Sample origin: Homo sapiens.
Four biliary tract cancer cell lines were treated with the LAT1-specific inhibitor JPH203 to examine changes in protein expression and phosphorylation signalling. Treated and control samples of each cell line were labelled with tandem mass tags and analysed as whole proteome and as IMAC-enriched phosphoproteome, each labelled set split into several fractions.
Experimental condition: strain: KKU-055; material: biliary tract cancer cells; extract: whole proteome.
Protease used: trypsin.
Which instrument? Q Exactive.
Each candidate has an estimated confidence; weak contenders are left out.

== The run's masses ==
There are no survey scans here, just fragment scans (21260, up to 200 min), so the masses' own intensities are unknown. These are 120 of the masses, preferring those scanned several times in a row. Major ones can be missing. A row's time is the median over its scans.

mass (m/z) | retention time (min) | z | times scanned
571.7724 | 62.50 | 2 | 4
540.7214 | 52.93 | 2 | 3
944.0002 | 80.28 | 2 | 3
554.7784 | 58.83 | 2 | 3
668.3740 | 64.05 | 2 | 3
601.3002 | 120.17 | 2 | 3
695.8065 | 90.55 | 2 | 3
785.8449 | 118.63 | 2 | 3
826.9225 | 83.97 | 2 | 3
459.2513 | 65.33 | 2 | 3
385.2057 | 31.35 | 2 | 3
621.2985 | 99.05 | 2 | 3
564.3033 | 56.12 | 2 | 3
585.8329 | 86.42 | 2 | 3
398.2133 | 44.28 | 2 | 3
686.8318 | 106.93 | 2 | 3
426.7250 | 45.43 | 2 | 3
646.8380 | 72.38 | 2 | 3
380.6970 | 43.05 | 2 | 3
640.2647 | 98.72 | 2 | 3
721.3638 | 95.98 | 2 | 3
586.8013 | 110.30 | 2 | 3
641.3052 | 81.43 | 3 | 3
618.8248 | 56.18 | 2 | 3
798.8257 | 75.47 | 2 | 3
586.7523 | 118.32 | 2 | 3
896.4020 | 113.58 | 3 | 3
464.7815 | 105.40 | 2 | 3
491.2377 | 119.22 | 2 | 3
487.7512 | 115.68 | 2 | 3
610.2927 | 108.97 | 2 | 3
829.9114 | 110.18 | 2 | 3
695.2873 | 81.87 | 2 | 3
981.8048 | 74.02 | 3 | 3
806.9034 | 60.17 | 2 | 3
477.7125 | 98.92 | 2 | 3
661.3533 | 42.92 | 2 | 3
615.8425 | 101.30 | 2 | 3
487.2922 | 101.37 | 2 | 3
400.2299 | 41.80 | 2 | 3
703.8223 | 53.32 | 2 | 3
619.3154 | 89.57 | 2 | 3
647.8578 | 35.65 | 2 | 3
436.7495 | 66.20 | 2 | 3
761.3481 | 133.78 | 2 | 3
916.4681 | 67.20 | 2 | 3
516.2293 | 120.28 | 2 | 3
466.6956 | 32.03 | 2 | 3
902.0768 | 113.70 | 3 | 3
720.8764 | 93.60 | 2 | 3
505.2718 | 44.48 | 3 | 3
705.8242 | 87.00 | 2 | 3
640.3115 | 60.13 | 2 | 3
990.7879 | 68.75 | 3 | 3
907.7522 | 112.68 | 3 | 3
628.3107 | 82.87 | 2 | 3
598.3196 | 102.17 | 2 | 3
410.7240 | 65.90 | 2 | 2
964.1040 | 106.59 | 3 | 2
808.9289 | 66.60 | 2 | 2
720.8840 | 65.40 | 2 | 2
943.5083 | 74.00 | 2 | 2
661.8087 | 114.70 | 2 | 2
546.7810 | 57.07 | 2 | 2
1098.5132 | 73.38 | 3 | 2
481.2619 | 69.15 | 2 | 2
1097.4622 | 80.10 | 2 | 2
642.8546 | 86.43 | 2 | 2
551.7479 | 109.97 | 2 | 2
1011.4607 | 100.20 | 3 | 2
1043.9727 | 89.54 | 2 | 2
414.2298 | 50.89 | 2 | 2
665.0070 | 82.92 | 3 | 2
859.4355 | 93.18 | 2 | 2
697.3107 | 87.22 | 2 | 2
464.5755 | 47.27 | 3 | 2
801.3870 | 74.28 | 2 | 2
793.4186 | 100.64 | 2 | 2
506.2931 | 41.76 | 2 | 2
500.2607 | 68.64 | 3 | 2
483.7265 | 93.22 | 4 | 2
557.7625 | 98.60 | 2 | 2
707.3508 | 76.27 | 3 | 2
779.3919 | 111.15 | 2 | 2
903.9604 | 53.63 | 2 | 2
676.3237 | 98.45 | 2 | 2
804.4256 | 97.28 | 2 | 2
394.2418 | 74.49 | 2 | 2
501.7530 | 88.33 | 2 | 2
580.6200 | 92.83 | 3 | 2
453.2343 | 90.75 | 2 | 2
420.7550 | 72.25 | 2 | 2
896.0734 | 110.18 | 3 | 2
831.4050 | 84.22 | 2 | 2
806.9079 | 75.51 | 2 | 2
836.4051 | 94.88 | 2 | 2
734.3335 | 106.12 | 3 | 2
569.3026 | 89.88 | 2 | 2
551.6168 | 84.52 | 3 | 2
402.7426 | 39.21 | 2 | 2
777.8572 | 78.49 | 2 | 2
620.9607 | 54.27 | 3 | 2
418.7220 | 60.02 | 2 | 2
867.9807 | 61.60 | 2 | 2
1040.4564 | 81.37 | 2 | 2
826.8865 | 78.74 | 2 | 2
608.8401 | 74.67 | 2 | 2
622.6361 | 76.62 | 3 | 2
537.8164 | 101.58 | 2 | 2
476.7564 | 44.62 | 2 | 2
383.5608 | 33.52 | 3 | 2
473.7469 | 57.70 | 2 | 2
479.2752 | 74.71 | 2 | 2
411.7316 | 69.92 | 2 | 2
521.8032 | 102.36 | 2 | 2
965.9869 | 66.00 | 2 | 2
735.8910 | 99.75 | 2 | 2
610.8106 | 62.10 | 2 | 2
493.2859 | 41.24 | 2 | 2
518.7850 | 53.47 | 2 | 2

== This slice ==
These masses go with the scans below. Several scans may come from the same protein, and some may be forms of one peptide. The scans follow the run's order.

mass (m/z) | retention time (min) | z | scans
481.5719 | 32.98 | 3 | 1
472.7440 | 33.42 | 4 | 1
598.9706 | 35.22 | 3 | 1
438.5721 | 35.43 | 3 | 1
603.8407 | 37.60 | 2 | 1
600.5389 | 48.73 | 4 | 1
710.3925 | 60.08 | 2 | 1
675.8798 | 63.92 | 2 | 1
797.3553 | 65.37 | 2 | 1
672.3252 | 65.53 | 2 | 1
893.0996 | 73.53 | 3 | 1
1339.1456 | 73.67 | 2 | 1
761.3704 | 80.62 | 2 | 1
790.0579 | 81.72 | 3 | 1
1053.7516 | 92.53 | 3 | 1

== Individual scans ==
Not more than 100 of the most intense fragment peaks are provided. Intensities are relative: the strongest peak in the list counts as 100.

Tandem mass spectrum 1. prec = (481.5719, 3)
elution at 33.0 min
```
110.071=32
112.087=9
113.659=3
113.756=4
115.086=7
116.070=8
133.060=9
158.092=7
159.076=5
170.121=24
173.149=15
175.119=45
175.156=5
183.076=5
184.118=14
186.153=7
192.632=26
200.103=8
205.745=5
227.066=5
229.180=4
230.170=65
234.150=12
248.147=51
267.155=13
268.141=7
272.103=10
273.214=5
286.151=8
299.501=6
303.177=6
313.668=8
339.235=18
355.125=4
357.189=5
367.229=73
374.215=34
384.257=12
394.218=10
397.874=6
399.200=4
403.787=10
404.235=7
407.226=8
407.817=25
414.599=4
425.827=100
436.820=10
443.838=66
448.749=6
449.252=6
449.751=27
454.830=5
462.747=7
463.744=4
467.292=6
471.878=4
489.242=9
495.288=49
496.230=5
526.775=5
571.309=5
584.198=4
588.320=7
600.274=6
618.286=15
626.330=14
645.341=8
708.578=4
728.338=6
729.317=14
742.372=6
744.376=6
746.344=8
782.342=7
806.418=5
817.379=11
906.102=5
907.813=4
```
Interpreted peaks:
- 110.07: H immonium
- 112.09: R-17 immonium
- 158.09: y1-17
- 175.12: y1
- 184.12: b1^2
- 230.17: intact tag
- 248.15: b2^2
- 286.15: y2-17
- 303.18: y2
- 313.67: b3^2
- 339.24: a1
- 357.19: y3-17
- 367.23: b1
- 374.22: y3
- 467.29: a2
- 489.24: y4
- 495.29: b2
- 600.27: y5-18
- 618.29: y5
- 626.33: b3
- 728.34: y6-18
- 729.32: y6-17
- 746.34: y6
- 817.38: y7
Rank 1: (+229.16)-HQMAQEDAQR [very high]
Source protein: Annexin A7 (ANXA7, P20073)

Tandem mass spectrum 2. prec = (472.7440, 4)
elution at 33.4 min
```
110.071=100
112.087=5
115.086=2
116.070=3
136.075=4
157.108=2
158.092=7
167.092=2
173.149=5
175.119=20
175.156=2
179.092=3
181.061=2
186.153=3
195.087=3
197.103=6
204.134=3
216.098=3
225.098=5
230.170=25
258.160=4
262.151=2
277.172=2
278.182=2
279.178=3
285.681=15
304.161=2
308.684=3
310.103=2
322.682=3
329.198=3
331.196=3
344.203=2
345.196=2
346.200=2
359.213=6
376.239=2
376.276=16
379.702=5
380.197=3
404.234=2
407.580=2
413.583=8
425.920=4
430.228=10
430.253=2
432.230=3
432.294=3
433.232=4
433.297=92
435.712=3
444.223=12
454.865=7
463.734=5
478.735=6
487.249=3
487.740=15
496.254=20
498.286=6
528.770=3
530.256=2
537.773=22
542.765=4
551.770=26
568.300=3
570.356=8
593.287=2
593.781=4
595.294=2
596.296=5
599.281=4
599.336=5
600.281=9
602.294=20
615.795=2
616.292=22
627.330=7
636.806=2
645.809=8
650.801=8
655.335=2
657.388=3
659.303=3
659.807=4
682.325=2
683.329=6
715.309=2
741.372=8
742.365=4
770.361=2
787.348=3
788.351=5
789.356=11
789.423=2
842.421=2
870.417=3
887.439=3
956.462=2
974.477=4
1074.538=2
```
Interpreted peaks:
- 110.07: H immonium
- 112.09: R-17 immonium
- 167.09: HG-28 internal
- 195.09: HG internal
- 197.10: SH-28 internal
- 216.10: SQ internal
- 225.10: SH internal
- 230.17: intact tag
- 258.16: b2^2
- 277.17: y3-17^2
- 285.68: y3^2
- 322.68: b3^2
- 329.20: y4^2
- 359.21: b1
- 376.28: y1
- 379.70: b4^2
- 433.30: y2
- 435.71: b5-17^2
- 444.22: b5^2
- 478.74: b6-18^2
- 487.74: b6^2
- 498.29: b2-17
- 542.77: b7-18^2
- 551.77: b7^2
- 570.36: y3
- 616.29: b8^2
- 627.33: b3-17
- 650.80: b9-18^2
- 657.39: y4
- 659.81: b9^2
- 741.37: b4-17
- 870.42: b5-17
- 887.44: b5
- 956.46: b6-18
- 974.48: b6
Rank 1: (+229.16)-ERENESQESHGK(+229.16) [very high]
Source protein: DIS3-like exonuclease 1 (DIS3L, Q8TF46)

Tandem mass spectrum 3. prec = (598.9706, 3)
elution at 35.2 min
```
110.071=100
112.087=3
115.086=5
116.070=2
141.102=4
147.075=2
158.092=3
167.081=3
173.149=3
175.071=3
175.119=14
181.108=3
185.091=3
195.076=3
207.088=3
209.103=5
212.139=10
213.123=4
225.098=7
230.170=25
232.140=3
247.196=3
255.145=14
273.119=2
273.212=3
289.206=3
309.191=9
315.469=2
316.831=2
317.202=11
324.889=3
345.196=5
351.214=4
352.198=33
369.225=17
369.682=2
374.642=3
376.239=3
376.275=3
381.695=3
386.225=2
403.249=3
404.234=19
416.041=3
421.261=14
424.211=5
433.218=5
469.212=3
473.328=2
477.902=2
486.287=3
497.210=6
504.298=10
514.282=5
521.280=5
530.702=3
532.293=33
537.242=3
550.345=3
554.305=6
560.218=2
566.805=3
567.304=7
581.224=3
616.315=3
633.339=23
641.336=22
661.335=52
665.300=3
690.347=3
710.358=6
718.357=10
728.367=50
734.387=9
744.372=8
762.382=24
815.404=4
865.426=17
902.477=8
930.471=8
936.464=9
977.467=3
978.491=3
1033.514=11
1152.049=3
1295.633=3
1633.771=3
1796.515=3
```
Interpreted peaks:
- 110.07: H immonium
- 112.09: R-17 immonium
- 147.08: SS-28 internal
- 158.09: y1-17
- 175.07: SS internal
- 175.12: y1
- 181.11: AH-28 internal
- 207.09: HS-18 internal
- 209.10: AH internal
- 225.10: HS internal
- 230.17: intact tag
- 255.15: y2-17
- 273.12: SGQ internal
- 289.21: a1
- 317.20: b1
- 351.21: y3-18
- 352.20: y3-17
- 369.23: y3
- 376.24: a2
- 386.23: b2-18
- 404.23: b2
- 424.21: y8-18^2
- 433.22: y8^2
- 504.30: a3
- 514.28: b3-18
- 532.29: b3
- 537.24: PAHSSG internal
- 554.31: y5
- 633.34: a4
- 641.34: y6
- 661.34: b4
- 710.36: y7-18
- 728.37: y7
- 734.39: a5
- 744.37: b5-18
- 762.38: b5
- 865.43: y8
- 902.48: a7
- 930.47: b7
- 936.46: y9
- 1033.51: y10
Rank 1: (+229.16)-SSQETPAHSSGQPPR [very high]
Source protein: SWI/SNF-related matrix-associated actin-dependent regulator of chromatin subfamily A-like protein 1 (SMARCAL1, Q9NZC9)

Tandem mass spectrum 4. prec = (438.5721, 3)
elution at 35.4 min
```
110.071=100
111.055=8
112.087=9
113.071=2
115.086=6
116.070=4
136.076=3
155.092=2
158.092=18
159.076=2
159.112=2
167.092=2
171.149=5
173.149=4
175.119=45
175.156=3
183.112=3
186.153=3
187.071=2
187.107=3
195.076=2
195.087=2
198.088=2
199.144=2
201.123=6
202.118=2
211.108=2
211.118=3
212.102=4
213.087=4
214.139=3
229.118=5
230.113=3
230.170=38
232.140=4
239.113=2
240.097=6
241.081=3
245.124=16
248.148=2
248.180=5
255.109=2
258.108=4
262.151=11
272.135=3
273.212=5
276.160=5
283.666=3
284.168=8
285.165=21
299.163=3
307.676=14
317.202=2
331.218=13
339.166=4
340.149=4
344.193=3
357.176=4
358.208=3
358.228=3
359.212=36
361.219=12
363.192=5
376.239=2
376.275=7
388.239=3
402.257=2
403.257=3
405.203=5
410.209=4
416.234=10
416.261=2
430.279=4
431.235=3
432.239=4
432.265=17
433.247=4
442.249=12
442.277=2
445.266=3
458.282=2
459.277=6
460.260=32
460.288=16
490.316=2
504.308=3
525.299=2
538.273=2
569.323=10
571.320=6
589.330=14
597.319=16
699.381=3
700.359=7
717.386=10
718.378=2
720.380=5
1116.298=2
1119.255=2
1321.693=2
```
Interpreted peaks:
- 110.07: H immonium
- 112.09: R-17 immonium
- 158.09: y1-17
- 159.11: VS-28 internal
- 171.15: VV-28 internal
- 175.12: y1
- 187.11: VS internal
- 199.14: VV internal
- 201.12: Q(+0.98)V-28 internal
- 211.12: TH-28 internal
- 229.12: Q(+0.98)V internal
- 230.11: QQ(+0.98)-28 internal
- 230.17: intact tag
- 239.11: TH internal
- 245.12: y2-17
- 258.11: QQ(+0.98) internal
- 262.15: y2
- 299.16: b3^2
- 331.22: a1
- 344.19: y3-17
- 357.18: QQ(+0.98)V internal
- 359.21: b1
- 361.22: y3
- 363.19: b4^2
- 432.27: a2
- 442.25: b2-18
- 442.28: y4-18
- 460.26: b2
- 460.29: y4
- 569.32: a3
- 571.32: y5-18
- 589.33: y5
- 597.32: b3
- 699.38: y6-18
- 700.36: y6-17
- 717.39: y6
Rank 1: (+229.16)-ETHQQ(+0.98)VVSR [very high]
Source protein: Na(+)/H(+) exchange regulatory cofactor NHE-RF1 (NHERF1, O14745)

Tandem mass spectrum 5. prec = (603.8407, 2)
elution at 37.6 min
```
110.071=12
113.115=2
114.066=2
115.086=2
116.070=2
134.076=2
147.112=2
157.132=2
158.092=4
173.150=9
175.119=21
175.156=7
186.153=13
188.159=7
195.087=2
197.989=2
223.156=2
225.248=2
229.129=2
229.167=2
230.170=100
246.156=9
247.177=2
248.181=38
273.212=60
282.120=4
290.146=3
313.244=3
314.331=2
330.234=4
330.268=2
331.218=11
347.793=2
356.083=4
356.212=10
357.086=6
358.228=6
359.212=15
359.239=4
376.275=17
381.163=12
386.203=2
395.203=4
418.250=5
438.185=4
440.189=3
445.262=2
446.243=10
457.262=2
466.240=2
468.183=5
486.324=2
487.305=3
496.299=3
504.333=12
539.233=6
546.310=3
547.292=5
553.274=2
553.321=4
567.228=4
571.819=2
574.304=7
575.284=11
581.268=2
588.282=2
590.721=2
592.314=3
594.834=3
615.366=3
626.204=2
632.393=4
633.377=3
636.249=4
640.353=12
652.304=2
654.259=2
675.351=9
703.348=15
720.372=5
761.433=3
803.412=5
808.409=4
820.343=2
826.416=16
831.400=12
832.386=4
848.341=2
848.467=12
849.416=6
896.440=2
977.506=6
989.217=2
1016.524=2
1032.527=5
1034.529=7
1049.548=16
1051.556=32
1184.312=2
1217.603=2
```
Interpreted peaks:
- 230.17: intact tag
- 331.22: a1
- 359.21: b1
- 376.28: y1
- 418.25: a2
- 446.24: b2
- 486.32: y2-18
- 487.31: y2-17
- 504.33: y2
- 547.29: a3
- 575.28: b3
- 594.83: precursor-18^2
- 615.37: y4-17
- 632.39: y4
- 675.35: a5
- 703.35: b5
- 761.43: y5
- 803.41: a6
- 831.40: b6
- 848.47: y6
Rank 1: (+229.16)-ESEAGQK(+229.16) [high]
Source protein: Alpha-protein kinase 2 (ALPK2, Q86TB3)

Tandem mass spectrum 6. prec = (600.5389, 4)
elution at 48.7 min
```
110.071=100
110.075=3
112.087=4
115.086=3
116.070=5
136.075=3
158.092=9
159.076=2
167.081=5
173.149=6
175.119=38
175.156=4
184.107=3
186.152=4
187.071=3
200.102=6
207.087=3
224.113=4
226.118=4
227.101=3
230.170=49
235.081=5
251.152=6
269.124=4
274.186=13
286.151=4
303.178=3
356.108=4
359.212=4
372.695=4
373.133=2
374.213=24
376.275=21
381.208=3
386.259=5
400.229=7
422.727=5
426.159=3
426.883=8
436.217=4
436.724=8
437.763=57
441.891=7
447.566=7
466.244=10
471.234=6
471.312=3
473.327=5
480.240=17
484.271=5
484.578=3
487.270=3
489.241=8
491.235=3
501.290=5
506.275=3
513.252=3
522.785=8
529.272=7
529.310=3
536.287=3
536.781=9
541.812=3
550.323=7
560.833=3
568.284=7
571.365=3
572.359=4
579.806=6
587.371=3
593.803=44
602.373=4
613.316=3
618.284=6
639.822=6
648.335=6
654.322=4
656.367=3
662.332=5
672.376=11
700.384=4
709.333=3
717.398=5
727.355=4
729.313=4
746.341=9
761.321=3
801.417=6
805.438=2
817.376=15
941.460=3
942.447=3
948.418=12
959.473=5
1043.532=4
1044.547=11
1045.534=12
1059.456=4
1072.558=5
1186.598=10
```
Compared with scan 1, this peptide measures about 956.43 Da heavier. The peaks in common include scan 1's y1, y2, y3, y4, y5, y6 and y7. Shifted by that mass, divided by the ion's charge: scan 1's b1^2 to 662.33 (b9^2 here).
Interpreted peaks:
- 110.07: H immonium
- 112.09: R-17 immonium
- 158.09: y1-17
- 159.08: DA-28 internal
- 175.12: y1
- 187.07: DA internal
- 200.10: AQ internal
- 230.17: intact tag
- 251.15: b2^2
- 286.15: y2-17
- 303.18: y2
- 372.70: b4^2
- 373.13: QED internal
- 374.21: y3
- 436.72: b5^2
- 441.89: b9^3
- 471.23: y4-18
- 480.24: b6^2
- 484.27: b2-17
- 484.58: b10^3
- 489.24: y4
- 536.78: b7^2
- 593.80: b8^2
- 613.32: b3-17
- 618.28: y5
- 662.33: b9^2
- 727.36: b4-17
- 729.31: y6-17
- 746.34: y6
- 817.38: y7
- 941.46: b6-18
- 942.45: b6-17
- 948.42: y8
- 959.47: b6
- 1059.46: y9-17
- 1072.56: b7
- 1186.60: b8
Rank 1: (+229.16)-RDENQSINHQMAQEDAQR [very high]
Source protein: Annexin A7 (ANXA7, P20073)

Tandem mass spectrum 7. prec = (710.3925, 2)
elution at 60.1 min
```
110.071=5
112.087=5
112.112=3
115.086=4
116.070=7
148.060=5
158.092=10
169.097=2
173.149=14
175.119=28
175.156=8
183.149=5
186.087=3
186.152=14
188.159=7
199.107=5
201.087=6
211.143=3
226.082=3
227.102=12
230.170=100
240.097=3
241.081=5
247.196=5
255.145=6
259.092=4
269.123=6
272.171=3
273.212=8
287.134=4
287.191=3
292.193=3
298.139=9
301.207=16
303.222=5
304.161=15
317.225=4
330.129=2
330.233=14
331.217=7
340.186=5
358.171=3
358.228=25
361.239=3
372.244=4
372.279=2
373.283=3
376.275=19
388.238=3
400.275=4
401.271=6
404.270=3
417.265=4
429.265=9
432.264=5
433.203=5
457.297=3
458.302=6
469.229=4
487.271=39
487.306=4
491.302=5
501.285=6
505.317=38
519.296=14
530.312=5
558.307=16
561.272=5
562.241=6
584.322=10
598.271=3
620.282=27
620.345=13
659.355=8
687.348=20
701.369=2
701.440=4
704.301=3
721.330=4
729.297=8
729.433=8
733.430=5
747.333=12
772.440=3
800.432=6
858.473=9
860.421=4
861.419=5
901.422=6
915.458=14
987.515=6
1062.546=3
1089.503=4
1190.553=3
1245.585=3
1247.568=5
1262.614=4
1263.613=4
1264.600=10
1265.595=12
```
Interpreted peaks:
- 230.17: intact tag
- 330.13: AEE internal
- 330.23: a1
- 358.23: b1
- 376.28: y1
- 401.27: a2
- 429.27: b2
- 487.31: y2-18
- 505.32: y2
- 530.31: a3
- 558.31: b3
- 620.35: y3
- 659.36: a4
- 687.35: b4
- 733.43: y4
- 772.44: a5
- 800.43: b5
- 915.46: b6
- 1062.55: y7
Rank 1: (+229.16)-QAEELN(+0.98)EK(+229.16) [very high]
Source protein: ATP-dependent DNA helicase Q1 (RECQL, P46063)

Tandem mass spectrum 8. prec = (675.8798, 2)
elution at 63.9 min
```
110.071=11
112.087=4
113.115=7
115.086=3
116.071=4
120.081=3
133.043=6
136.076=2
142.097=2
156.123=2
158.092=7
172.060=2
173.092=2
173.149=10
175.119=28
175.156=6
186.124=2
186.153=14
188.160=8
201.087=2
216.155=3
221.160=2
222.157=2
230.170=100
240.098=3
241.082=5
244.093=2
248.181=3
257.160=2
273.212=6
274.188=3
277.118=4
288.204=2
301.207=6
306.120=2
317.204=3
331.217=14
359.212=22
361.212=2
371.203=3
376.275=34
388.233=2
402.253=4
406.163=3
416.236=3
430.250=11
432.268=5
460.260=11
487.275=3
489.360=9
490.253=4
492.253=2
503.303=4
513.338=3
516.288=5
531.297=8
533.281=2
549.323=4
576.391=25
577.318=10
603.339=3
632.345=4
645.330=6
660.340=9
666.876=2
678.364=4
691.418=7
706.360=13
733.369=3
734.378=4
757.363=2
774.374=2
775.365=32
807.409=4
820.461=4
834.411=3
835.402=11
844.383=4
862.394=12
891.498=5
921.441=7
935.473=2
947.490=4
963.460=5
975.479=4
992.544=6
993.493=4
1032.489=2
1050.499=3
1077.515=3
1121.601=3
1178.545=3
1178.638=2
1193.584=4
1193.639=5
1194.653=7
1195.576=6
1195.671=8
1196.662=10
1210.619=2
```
Interpreted peaks:
- 230.17: intact tag
- 331.22: a1
- 359.21: b1
- 376.28: y1
- 402.25: a2
- 430.25: b2
- 503.30: a3
- 531.30: b3
- 576.39: y3
- 632.35: a4
- 660.34: b4
- 666.88: precursor-18^2
- 691.42: y4
- 757.36: b5-18
- 775.37: b5
- 820.46: y5
- 947.49: a7
- 975.48: b7
- 992.54: y7
Rank 1: (+229.16)-EATEDLSK(+229.16) [low]; or (+229.16)-EATEDSLK(+229.16) [very low]
The order of two neighbouring residues is in doubt.
Source protein: Sperm-associated antigen 1 (SPAG1, Q07617), if the peptide is right
Probably co-isolated: (+229.16)-AEFEEQNVR, charge 2, m/z 675.85; its peaks: y1 175.12, y2 274.19, y3 388.23, y4 516.29, b3 577.32, y5 645.33, b4 706.36, y6 774.37, b5 835.40, y7 921.44, b6 963.46

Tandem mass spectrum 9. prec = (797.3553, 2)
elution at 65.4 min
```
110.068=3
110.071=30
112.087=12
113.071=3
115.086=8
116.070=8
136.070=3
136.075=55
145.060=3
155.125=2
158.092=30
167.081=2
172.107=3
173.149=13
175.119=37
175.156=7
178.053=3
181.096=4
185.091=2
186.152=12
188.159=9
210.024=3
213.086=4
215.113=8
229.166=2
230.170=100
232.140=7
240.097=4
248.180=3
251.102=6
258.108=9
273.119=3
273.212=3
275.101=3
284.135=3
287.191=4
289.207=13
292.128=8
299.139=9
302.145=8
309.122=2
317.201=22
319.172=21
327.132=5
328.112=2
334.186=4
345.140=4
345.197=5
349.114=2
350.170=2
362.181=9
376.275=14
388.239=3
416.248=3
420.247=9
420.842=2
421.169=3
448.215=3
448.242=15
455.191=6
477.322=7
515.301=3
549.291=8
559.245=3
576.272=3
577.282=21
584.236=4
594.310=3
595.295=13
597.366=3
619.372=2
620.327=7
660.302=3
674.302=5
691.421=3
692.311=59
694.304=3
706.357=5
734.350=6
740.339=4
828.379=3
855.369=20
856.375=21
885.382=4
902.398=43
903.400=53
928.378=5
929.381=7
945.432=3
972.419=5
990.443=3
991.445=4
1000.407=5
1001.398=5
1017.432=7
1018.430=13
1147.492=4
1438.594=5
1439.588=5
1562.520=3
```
Interpreted peaks:
- 112.09: R-17 immonium
- 136.08: Y immonium
- 145.06: SG internal
- 158.09: y1-17
- 175.12: y1
- 215.11: y2-17
- 230.17: intact tag
- 232.14: y2
- 240.10: QE-18 internal
- 258.11: QE internal
- 289.21: a1
- 292.13: YQ internal
- 299.14: YY-28 internal
- 302.15: y3-17
- 317.20: b1
- 319.17: y3
- 327.13: YY internal
- 345.14: QES internal
- 420.25: a2
- 421.17: YQE internal
- 448.22: y4
- 448.24: b2
- 455.19: YYQ internal
- 549.29: a3
- 559.25: y5-17
- 576.27: y5
- 577.28: b3
- 584.24: YYQE internal
- 674.30: b4-18
- 692.31: b4
- 855.37: b5
- 856.38: b5 M+1
- 902.40: y7
- 990.44: a6
- 991.45: a6 M+1
- 1000.41: y8-17
- 1017.43: y8
- 1018.43: b6
Rank 1: (+229.16)-SMEN(+0.98)YYQESGR [very high]
Source protein: ATP-dependent DNA helicase Q1 (RECQL, P46063)

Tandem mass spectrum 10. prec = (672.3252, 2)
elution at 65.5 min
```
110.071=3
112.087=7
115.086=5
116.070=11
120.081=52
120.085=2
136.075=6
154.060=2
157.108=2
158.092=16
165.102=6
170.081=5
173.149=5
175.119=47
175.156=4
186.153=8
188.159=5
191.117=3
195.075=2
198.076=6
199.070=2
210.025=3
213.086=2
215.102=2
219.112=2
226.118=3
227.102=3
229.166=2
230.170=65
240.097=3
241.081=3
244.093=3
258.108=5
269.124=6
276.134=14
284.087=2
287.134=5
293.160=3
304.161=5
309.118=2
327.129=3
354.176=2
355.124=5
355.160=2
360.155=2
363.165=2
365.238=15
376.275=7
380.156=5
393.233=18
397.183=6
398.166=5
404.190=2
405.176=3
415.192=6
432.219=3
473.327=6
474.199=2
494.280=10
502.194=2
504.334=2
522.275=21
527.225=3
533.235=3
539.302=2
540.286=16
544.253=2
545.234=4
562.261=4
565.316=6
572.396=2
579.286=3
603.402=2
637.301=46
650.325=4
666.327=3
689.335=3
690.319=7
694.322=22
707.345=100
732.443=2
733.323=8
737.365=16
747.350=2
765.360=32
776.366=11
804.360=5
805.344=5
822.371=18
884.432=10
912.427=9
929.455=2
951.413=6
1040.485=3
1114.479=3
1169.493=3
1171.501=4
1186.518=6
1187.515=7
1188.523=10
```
Interpreted peaks:
- 112.09: R-17 immonium
- 120.08: F immonium
- 136.08: Y immonium
- 157.11: y1-18
- 158.09: y1-17
- 175.12: y1
- 230.17: intact tag
- 287.13: y2-17
- 304.16: y2
- 365.24: a1
- 393.23: b1
- 405.18: FQE internal
- 415.19: y3-17
- 432.22: y3
- 494.28: a2
- 522.28: b2
- 562.26: y4-17
- 579.29: y4
- 737.37: a4
- 747.35: b4-18
- 765.36: b4
- 804.36: y6-18
- 805.34: y6-17
- 822.37: y6
- 884.43: a5
- 912.43: b5
- 951.41: y7
- 1040.49: b6
Rank 1: (+229.16)-YEENFQER [very high]
Source protein: Alpha-protein kinase 2 (ALPK2, Q86TB3)

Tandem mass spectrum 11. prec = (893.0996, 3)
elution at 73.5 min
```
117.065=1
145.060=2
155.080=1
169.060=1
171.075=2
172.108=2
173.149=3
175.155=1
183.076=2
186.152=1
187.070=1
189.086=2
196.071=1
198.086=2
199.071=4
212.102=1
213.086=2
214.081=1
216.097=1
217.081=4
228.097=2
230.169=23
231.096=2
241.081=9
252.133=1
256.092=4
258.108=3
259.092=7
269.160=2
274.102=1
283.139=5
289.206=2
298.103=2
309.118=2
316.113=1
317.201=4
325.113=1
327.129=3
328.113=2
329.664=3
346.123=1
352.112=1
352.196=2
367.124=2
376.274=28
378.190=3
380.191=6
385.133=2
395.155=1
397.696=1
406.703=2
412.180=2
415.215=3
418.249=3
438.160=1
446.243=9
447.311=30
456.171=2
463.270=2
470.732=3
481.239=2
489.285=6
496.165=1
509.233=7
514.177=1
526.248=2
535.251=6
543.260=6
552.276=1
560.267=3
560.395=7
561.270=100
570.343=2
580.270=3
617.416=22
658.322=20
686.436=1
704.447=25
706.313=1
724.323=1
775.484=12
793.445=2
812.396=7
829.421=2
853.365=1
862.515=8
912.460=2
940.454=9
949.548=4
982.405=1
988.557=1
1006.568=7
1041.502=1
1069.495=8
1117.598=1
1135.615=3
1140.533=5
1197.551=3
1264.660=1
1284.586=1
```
Interpreted peaks:
- 117.07: GS-28 internal
- 145.06: GS internal
- 155.08: PG internal
- 169.06: EG-18 internal
- 187.07: EG internal
- 189.09: SE-28 internal
- 198.09: AGS-18 internal
- 199.07: SE-18 internal
- 213.09: DP internal
- 216.10: AGS internal
- 217.08: SE internal
- 230.17: intact tag
- 231.10: EE-28 internal
- 241.08: EE-18 internal
- 252.13: PPG internal
- 256.09: GSE-18 internal
- 258.11: QE internal
- 259.09: EE internal
- 274.10: GSE internal
- 283.14: PGQ internal
- 289.21: a1
- 298.10: EEG-18 internal
- 316.11: EEG internal
- 317.20: b1
- 328.11: SEE-18 internal
- 346.12: SEE internal
- 376.27: y1
- 380.19: PPGQ internal
- 412.18: PGQE internal
- 418.25: a2
- 446.24: b2
- 447.31: y2
- 509.23: PPGQE internal
- 543.26: b3-18
- 560.40: y3
- 561.27: b3
- 580.27: PPGQEA internal
- 617.42: y4
- 658.32: b4
- 686.44: y5-18
- 704.45: y5
- 775.48: y6
- 812.40: b6
- 862.52: y7
- 912.46: a7
- 940.45: b7
- 949.55: y8
- 988.56: y9-18
- 1006.57: y9
- 1041.50: a8
- 1069.50: b8
- 1117.60: y10-18
- 1135.62: y10
- 1140.53: b9
- 1197.55: b10
- 1264.66: y11
- 1284.59: b11
Rank 1: (+229.16)-SEDPPGQEAGSEEEGSSASGLAK(+229.16) [very high]
Source protein: Clustered mitochondria protein homolog (CLUH, O75153)

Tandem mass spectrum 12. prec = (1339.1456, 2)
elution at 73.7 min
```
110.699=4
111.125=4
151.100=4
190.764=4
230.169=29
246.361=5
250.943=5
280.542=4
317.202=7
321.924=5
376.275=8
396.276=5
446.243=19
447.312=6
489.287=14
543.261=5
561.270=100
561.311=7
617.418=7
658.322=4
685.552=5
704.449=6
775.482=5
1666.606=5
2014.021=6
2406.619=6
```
The same neutral mass as scan 11, at another charge and at about the same time. Recurring here: scan 11's b2, b3, b4, y1, y2, y4, y5 and y6.
Interpreted peaks:
- 230.17: intact tag
- 317.20: b1
- 376.28: y1
- 446.24: b2
- 447.31: y2
- 543.26: b3-18
- 561.27: b3
- 617.42: y4
- 658.32: b4
- 704.45: y5
- 775.48: y6
Rank 1: (+229.16)-SEDPPGQEAGSEEEGSSASGLAK(+229.16) [high]
Source protein: Clustered mitochondria protein homolog (CLUH, O75153)

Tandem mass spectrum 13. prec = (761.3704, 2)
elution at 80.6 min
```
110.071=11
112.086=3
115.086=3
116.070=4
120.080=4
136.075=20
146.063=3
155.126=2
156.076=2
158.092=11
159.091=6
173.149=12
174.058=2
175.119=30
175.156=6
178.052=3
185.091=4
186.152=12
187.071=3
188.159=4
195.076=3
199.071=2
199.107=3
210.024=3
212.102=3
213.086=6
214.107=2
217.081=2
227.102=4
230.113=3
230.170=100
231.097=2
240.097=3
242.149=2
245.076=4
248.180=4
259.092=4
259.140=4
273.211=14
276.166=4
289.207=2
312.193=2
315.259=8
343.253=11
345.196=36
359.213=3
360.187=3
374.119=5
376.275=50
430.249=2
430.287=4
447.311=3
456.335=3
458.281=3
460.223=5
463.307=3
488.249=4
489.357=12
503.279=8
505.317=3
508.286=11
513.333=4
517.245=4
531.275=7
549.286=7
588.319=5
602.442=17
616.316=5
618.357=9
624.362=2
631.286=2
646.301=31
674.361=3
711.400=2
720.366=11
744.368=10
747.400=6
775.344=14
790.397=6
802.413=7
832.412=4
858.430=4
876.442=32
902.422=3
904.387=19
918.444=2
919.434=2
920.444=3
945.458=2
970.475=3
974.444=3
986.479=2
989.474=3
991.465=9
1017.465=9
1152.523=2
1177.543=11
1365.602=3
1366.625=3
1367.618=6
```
Interpreted peaks:
- 112.09: R-17 immonium
- 158.09: y1-17
- 159.09: W immonium
- 175.12: y1
- 230.17: intact tag
- 259.14: y2-17
- 276.17: y2
- 345.20: b1
- 360.19: y3-17
- 374.12: N(+0.98)EE internal
- 488.25: y4-17
- 503.28: a2
- 531.28: b2
- 618.36: y5
- 646.30: b3
- 747.40: y6
- 775.34: b4
- 858.43: y7-18
- 876.44: y7
- 904.39: b5
- 974.44: y8-17
- 989.47: a6
- 991.47: y8
- 1017.47: b6
- 1177.54: y9
Rank 1: (+229.16)-DWN(+0.98)EELQTTR [very high]
Source protein: Clustered mitochondria protein homolog (CLUH, O75153)

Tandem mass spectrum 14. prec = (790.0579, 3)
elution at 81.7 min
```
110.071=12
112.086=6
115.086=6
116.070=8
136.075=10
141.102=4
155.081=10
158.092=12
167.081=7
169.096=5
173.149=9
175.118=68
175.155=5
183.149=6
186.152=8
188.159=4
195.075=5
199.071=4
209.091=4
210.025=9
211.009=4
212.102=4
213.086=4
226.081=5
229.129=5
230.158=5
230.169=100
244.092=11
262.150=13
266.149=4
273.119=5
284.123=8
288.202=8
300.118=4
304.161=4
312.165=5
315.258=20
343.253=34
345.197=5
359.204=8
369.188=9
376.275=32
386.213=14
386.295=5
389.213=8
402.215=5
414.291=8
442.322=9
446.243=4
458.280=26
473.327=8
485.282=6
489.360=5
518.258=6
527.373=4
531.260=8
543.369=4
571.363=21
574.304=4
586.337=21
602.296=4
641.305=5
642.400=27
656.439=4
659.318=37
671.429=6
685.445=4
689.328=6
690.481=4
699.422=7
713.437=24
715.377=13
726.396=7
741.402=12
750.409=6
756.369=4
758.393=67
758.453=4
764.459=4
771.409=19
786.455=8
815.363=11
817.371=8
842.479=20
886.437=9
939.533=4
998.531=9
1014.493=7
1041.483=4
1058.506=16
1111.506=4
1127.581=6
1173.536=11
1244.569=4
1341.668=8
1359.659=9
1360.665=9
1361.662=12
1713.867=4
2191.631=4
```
Interpreted peaks:
- 112.09: R-17 immonium
- 158.09: y1-17
- 175.12: y1
- 212.10: GPG internal
- 226.08: GEG-18 internal
- 230.17: intact tag
- 244.09: GEG internal
- 284.12: EPG internal
- 312.17: y3-17
- 315.26: a1
- 343.25: b1
- 369.19: y4-17
- 386.21: y4
- 442.32: b2
- 485.28: y5
- 543.37: a3
- 571.36: b3
- 642.40: b4
- 685.45: a5
- 713.44: b5
- 771.41: y9
- 842.48: b6
- 886.44: y10
- 939.53: b7
- 1014.49: y12
- 1111.51: y13-18
Rank 1: (+229.16)-IVEAAEPGEGGDGADGSAAVGPGR [very high]
Source protein: Diacylglycerol kinase theta (DGKQ, P52824)

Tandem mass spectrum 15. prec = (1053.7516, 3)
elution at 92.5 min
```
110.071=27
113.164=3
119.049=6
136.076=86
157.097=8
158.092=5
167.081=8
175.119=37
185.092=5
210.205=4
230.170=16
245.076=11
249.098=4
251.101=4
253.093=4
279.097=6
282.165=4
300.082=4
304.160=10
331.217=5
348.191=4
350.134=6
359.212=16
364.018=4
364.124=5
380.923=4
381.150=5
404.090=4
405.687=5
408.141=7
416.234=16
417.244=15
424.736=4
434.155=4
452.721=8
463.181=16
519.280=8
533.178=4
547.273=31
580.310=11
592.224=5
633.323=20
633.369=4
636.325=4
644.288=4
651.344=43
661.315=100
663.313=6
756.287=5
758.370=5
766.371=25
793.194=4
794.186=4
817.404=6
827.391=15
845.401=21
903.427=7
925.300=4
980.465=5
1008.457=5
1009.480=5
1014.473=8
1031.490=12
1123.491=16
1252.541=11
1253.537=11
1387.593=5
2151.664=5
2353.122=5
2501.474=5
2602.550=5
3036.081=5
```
Interpreted peaks: no ion series assigned
Rank 1: none found

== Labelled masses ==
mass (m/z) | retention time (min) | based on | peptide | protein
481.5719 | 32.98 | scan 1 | (+229.16)-HQMAQEDAQR | ANXA7
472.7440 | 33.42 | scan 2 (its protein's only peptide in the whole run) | (+229.16)-ERENESQESHGK(+229.16) | DIS3L (rests on one peptide)
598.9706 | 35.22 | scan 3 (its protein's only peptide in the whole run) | (+229.16)-SSQETPAHSSGQPPR | SMARCAL1 (rests on one peptide)
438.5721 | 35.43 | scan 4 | (+229.16)-ETHQQ(+0.98)VVSR | NHERF1
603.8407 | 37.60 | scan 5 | (+229.16)-ESEAGQK(+229.16) | ALPK2
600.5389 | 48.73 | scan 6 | (+229.16)-RDENQSINHQMAQEDAQR | ANXA7
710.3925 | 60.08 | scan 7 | (+229.16)-QAEELN(+0.98)EK(+229.16) | RECQL
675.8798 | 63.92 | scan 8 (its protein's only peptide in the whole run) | (+229.16)-EATEDLSK(+229.16) (only a guess) | SPAG1, if the peptide is right (rests on one peptide)
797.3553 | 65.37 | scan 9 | (+229.16)-SMEN(+0.98)YYQESGR | RECQL
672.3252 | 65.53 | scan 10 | (+229.16)-YEENFQER | ALPK2
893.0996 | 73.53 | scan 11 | (+229.16)-SEDPPGQEAGSEEEGSSASGLAK(+229.16) | CLUH
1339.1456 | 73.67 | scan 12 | (+229.16)-SEDPPGQEAGSEEEGSSASGLAK(+229.16) | CLUH
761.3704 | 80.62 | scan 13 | (+229.16)-DWN(+0.98)EELQTTR | CLUH
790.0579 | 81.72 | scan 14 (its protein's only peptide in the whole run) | (+229.16)-IVEAAEPGEGGDGADGSAAVGPGR | DGKQ (rests on one peptide)
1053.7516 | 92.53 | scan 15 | not assigned | -

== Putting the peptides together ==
- Scans 1 and 6: 2 peptides of Annexin A7 (ANXA7, P20073). These scans cover residues 331-348 of its 488 residues.
- Scans 5 and 10: 2 peptides of Alpha-protein kinase 2 (ALPK2, Q86TB3). These scans cover residues 1122-1129 and 2054-2060 of its 2170 residues.
- Scans 7 and 9: 2 peptides of ATP-dependent DNA helicase Q1 (RECQL, P46063). These scans cover residues 394-404 and 502-509 of its 649 residues.
- Scans 11, 12 and 13: 2 peptides of Clustered mitochondria protein homolog (CLUH, O75153). These scans cover residues 356-365 and 654-676 of its 1309 residues.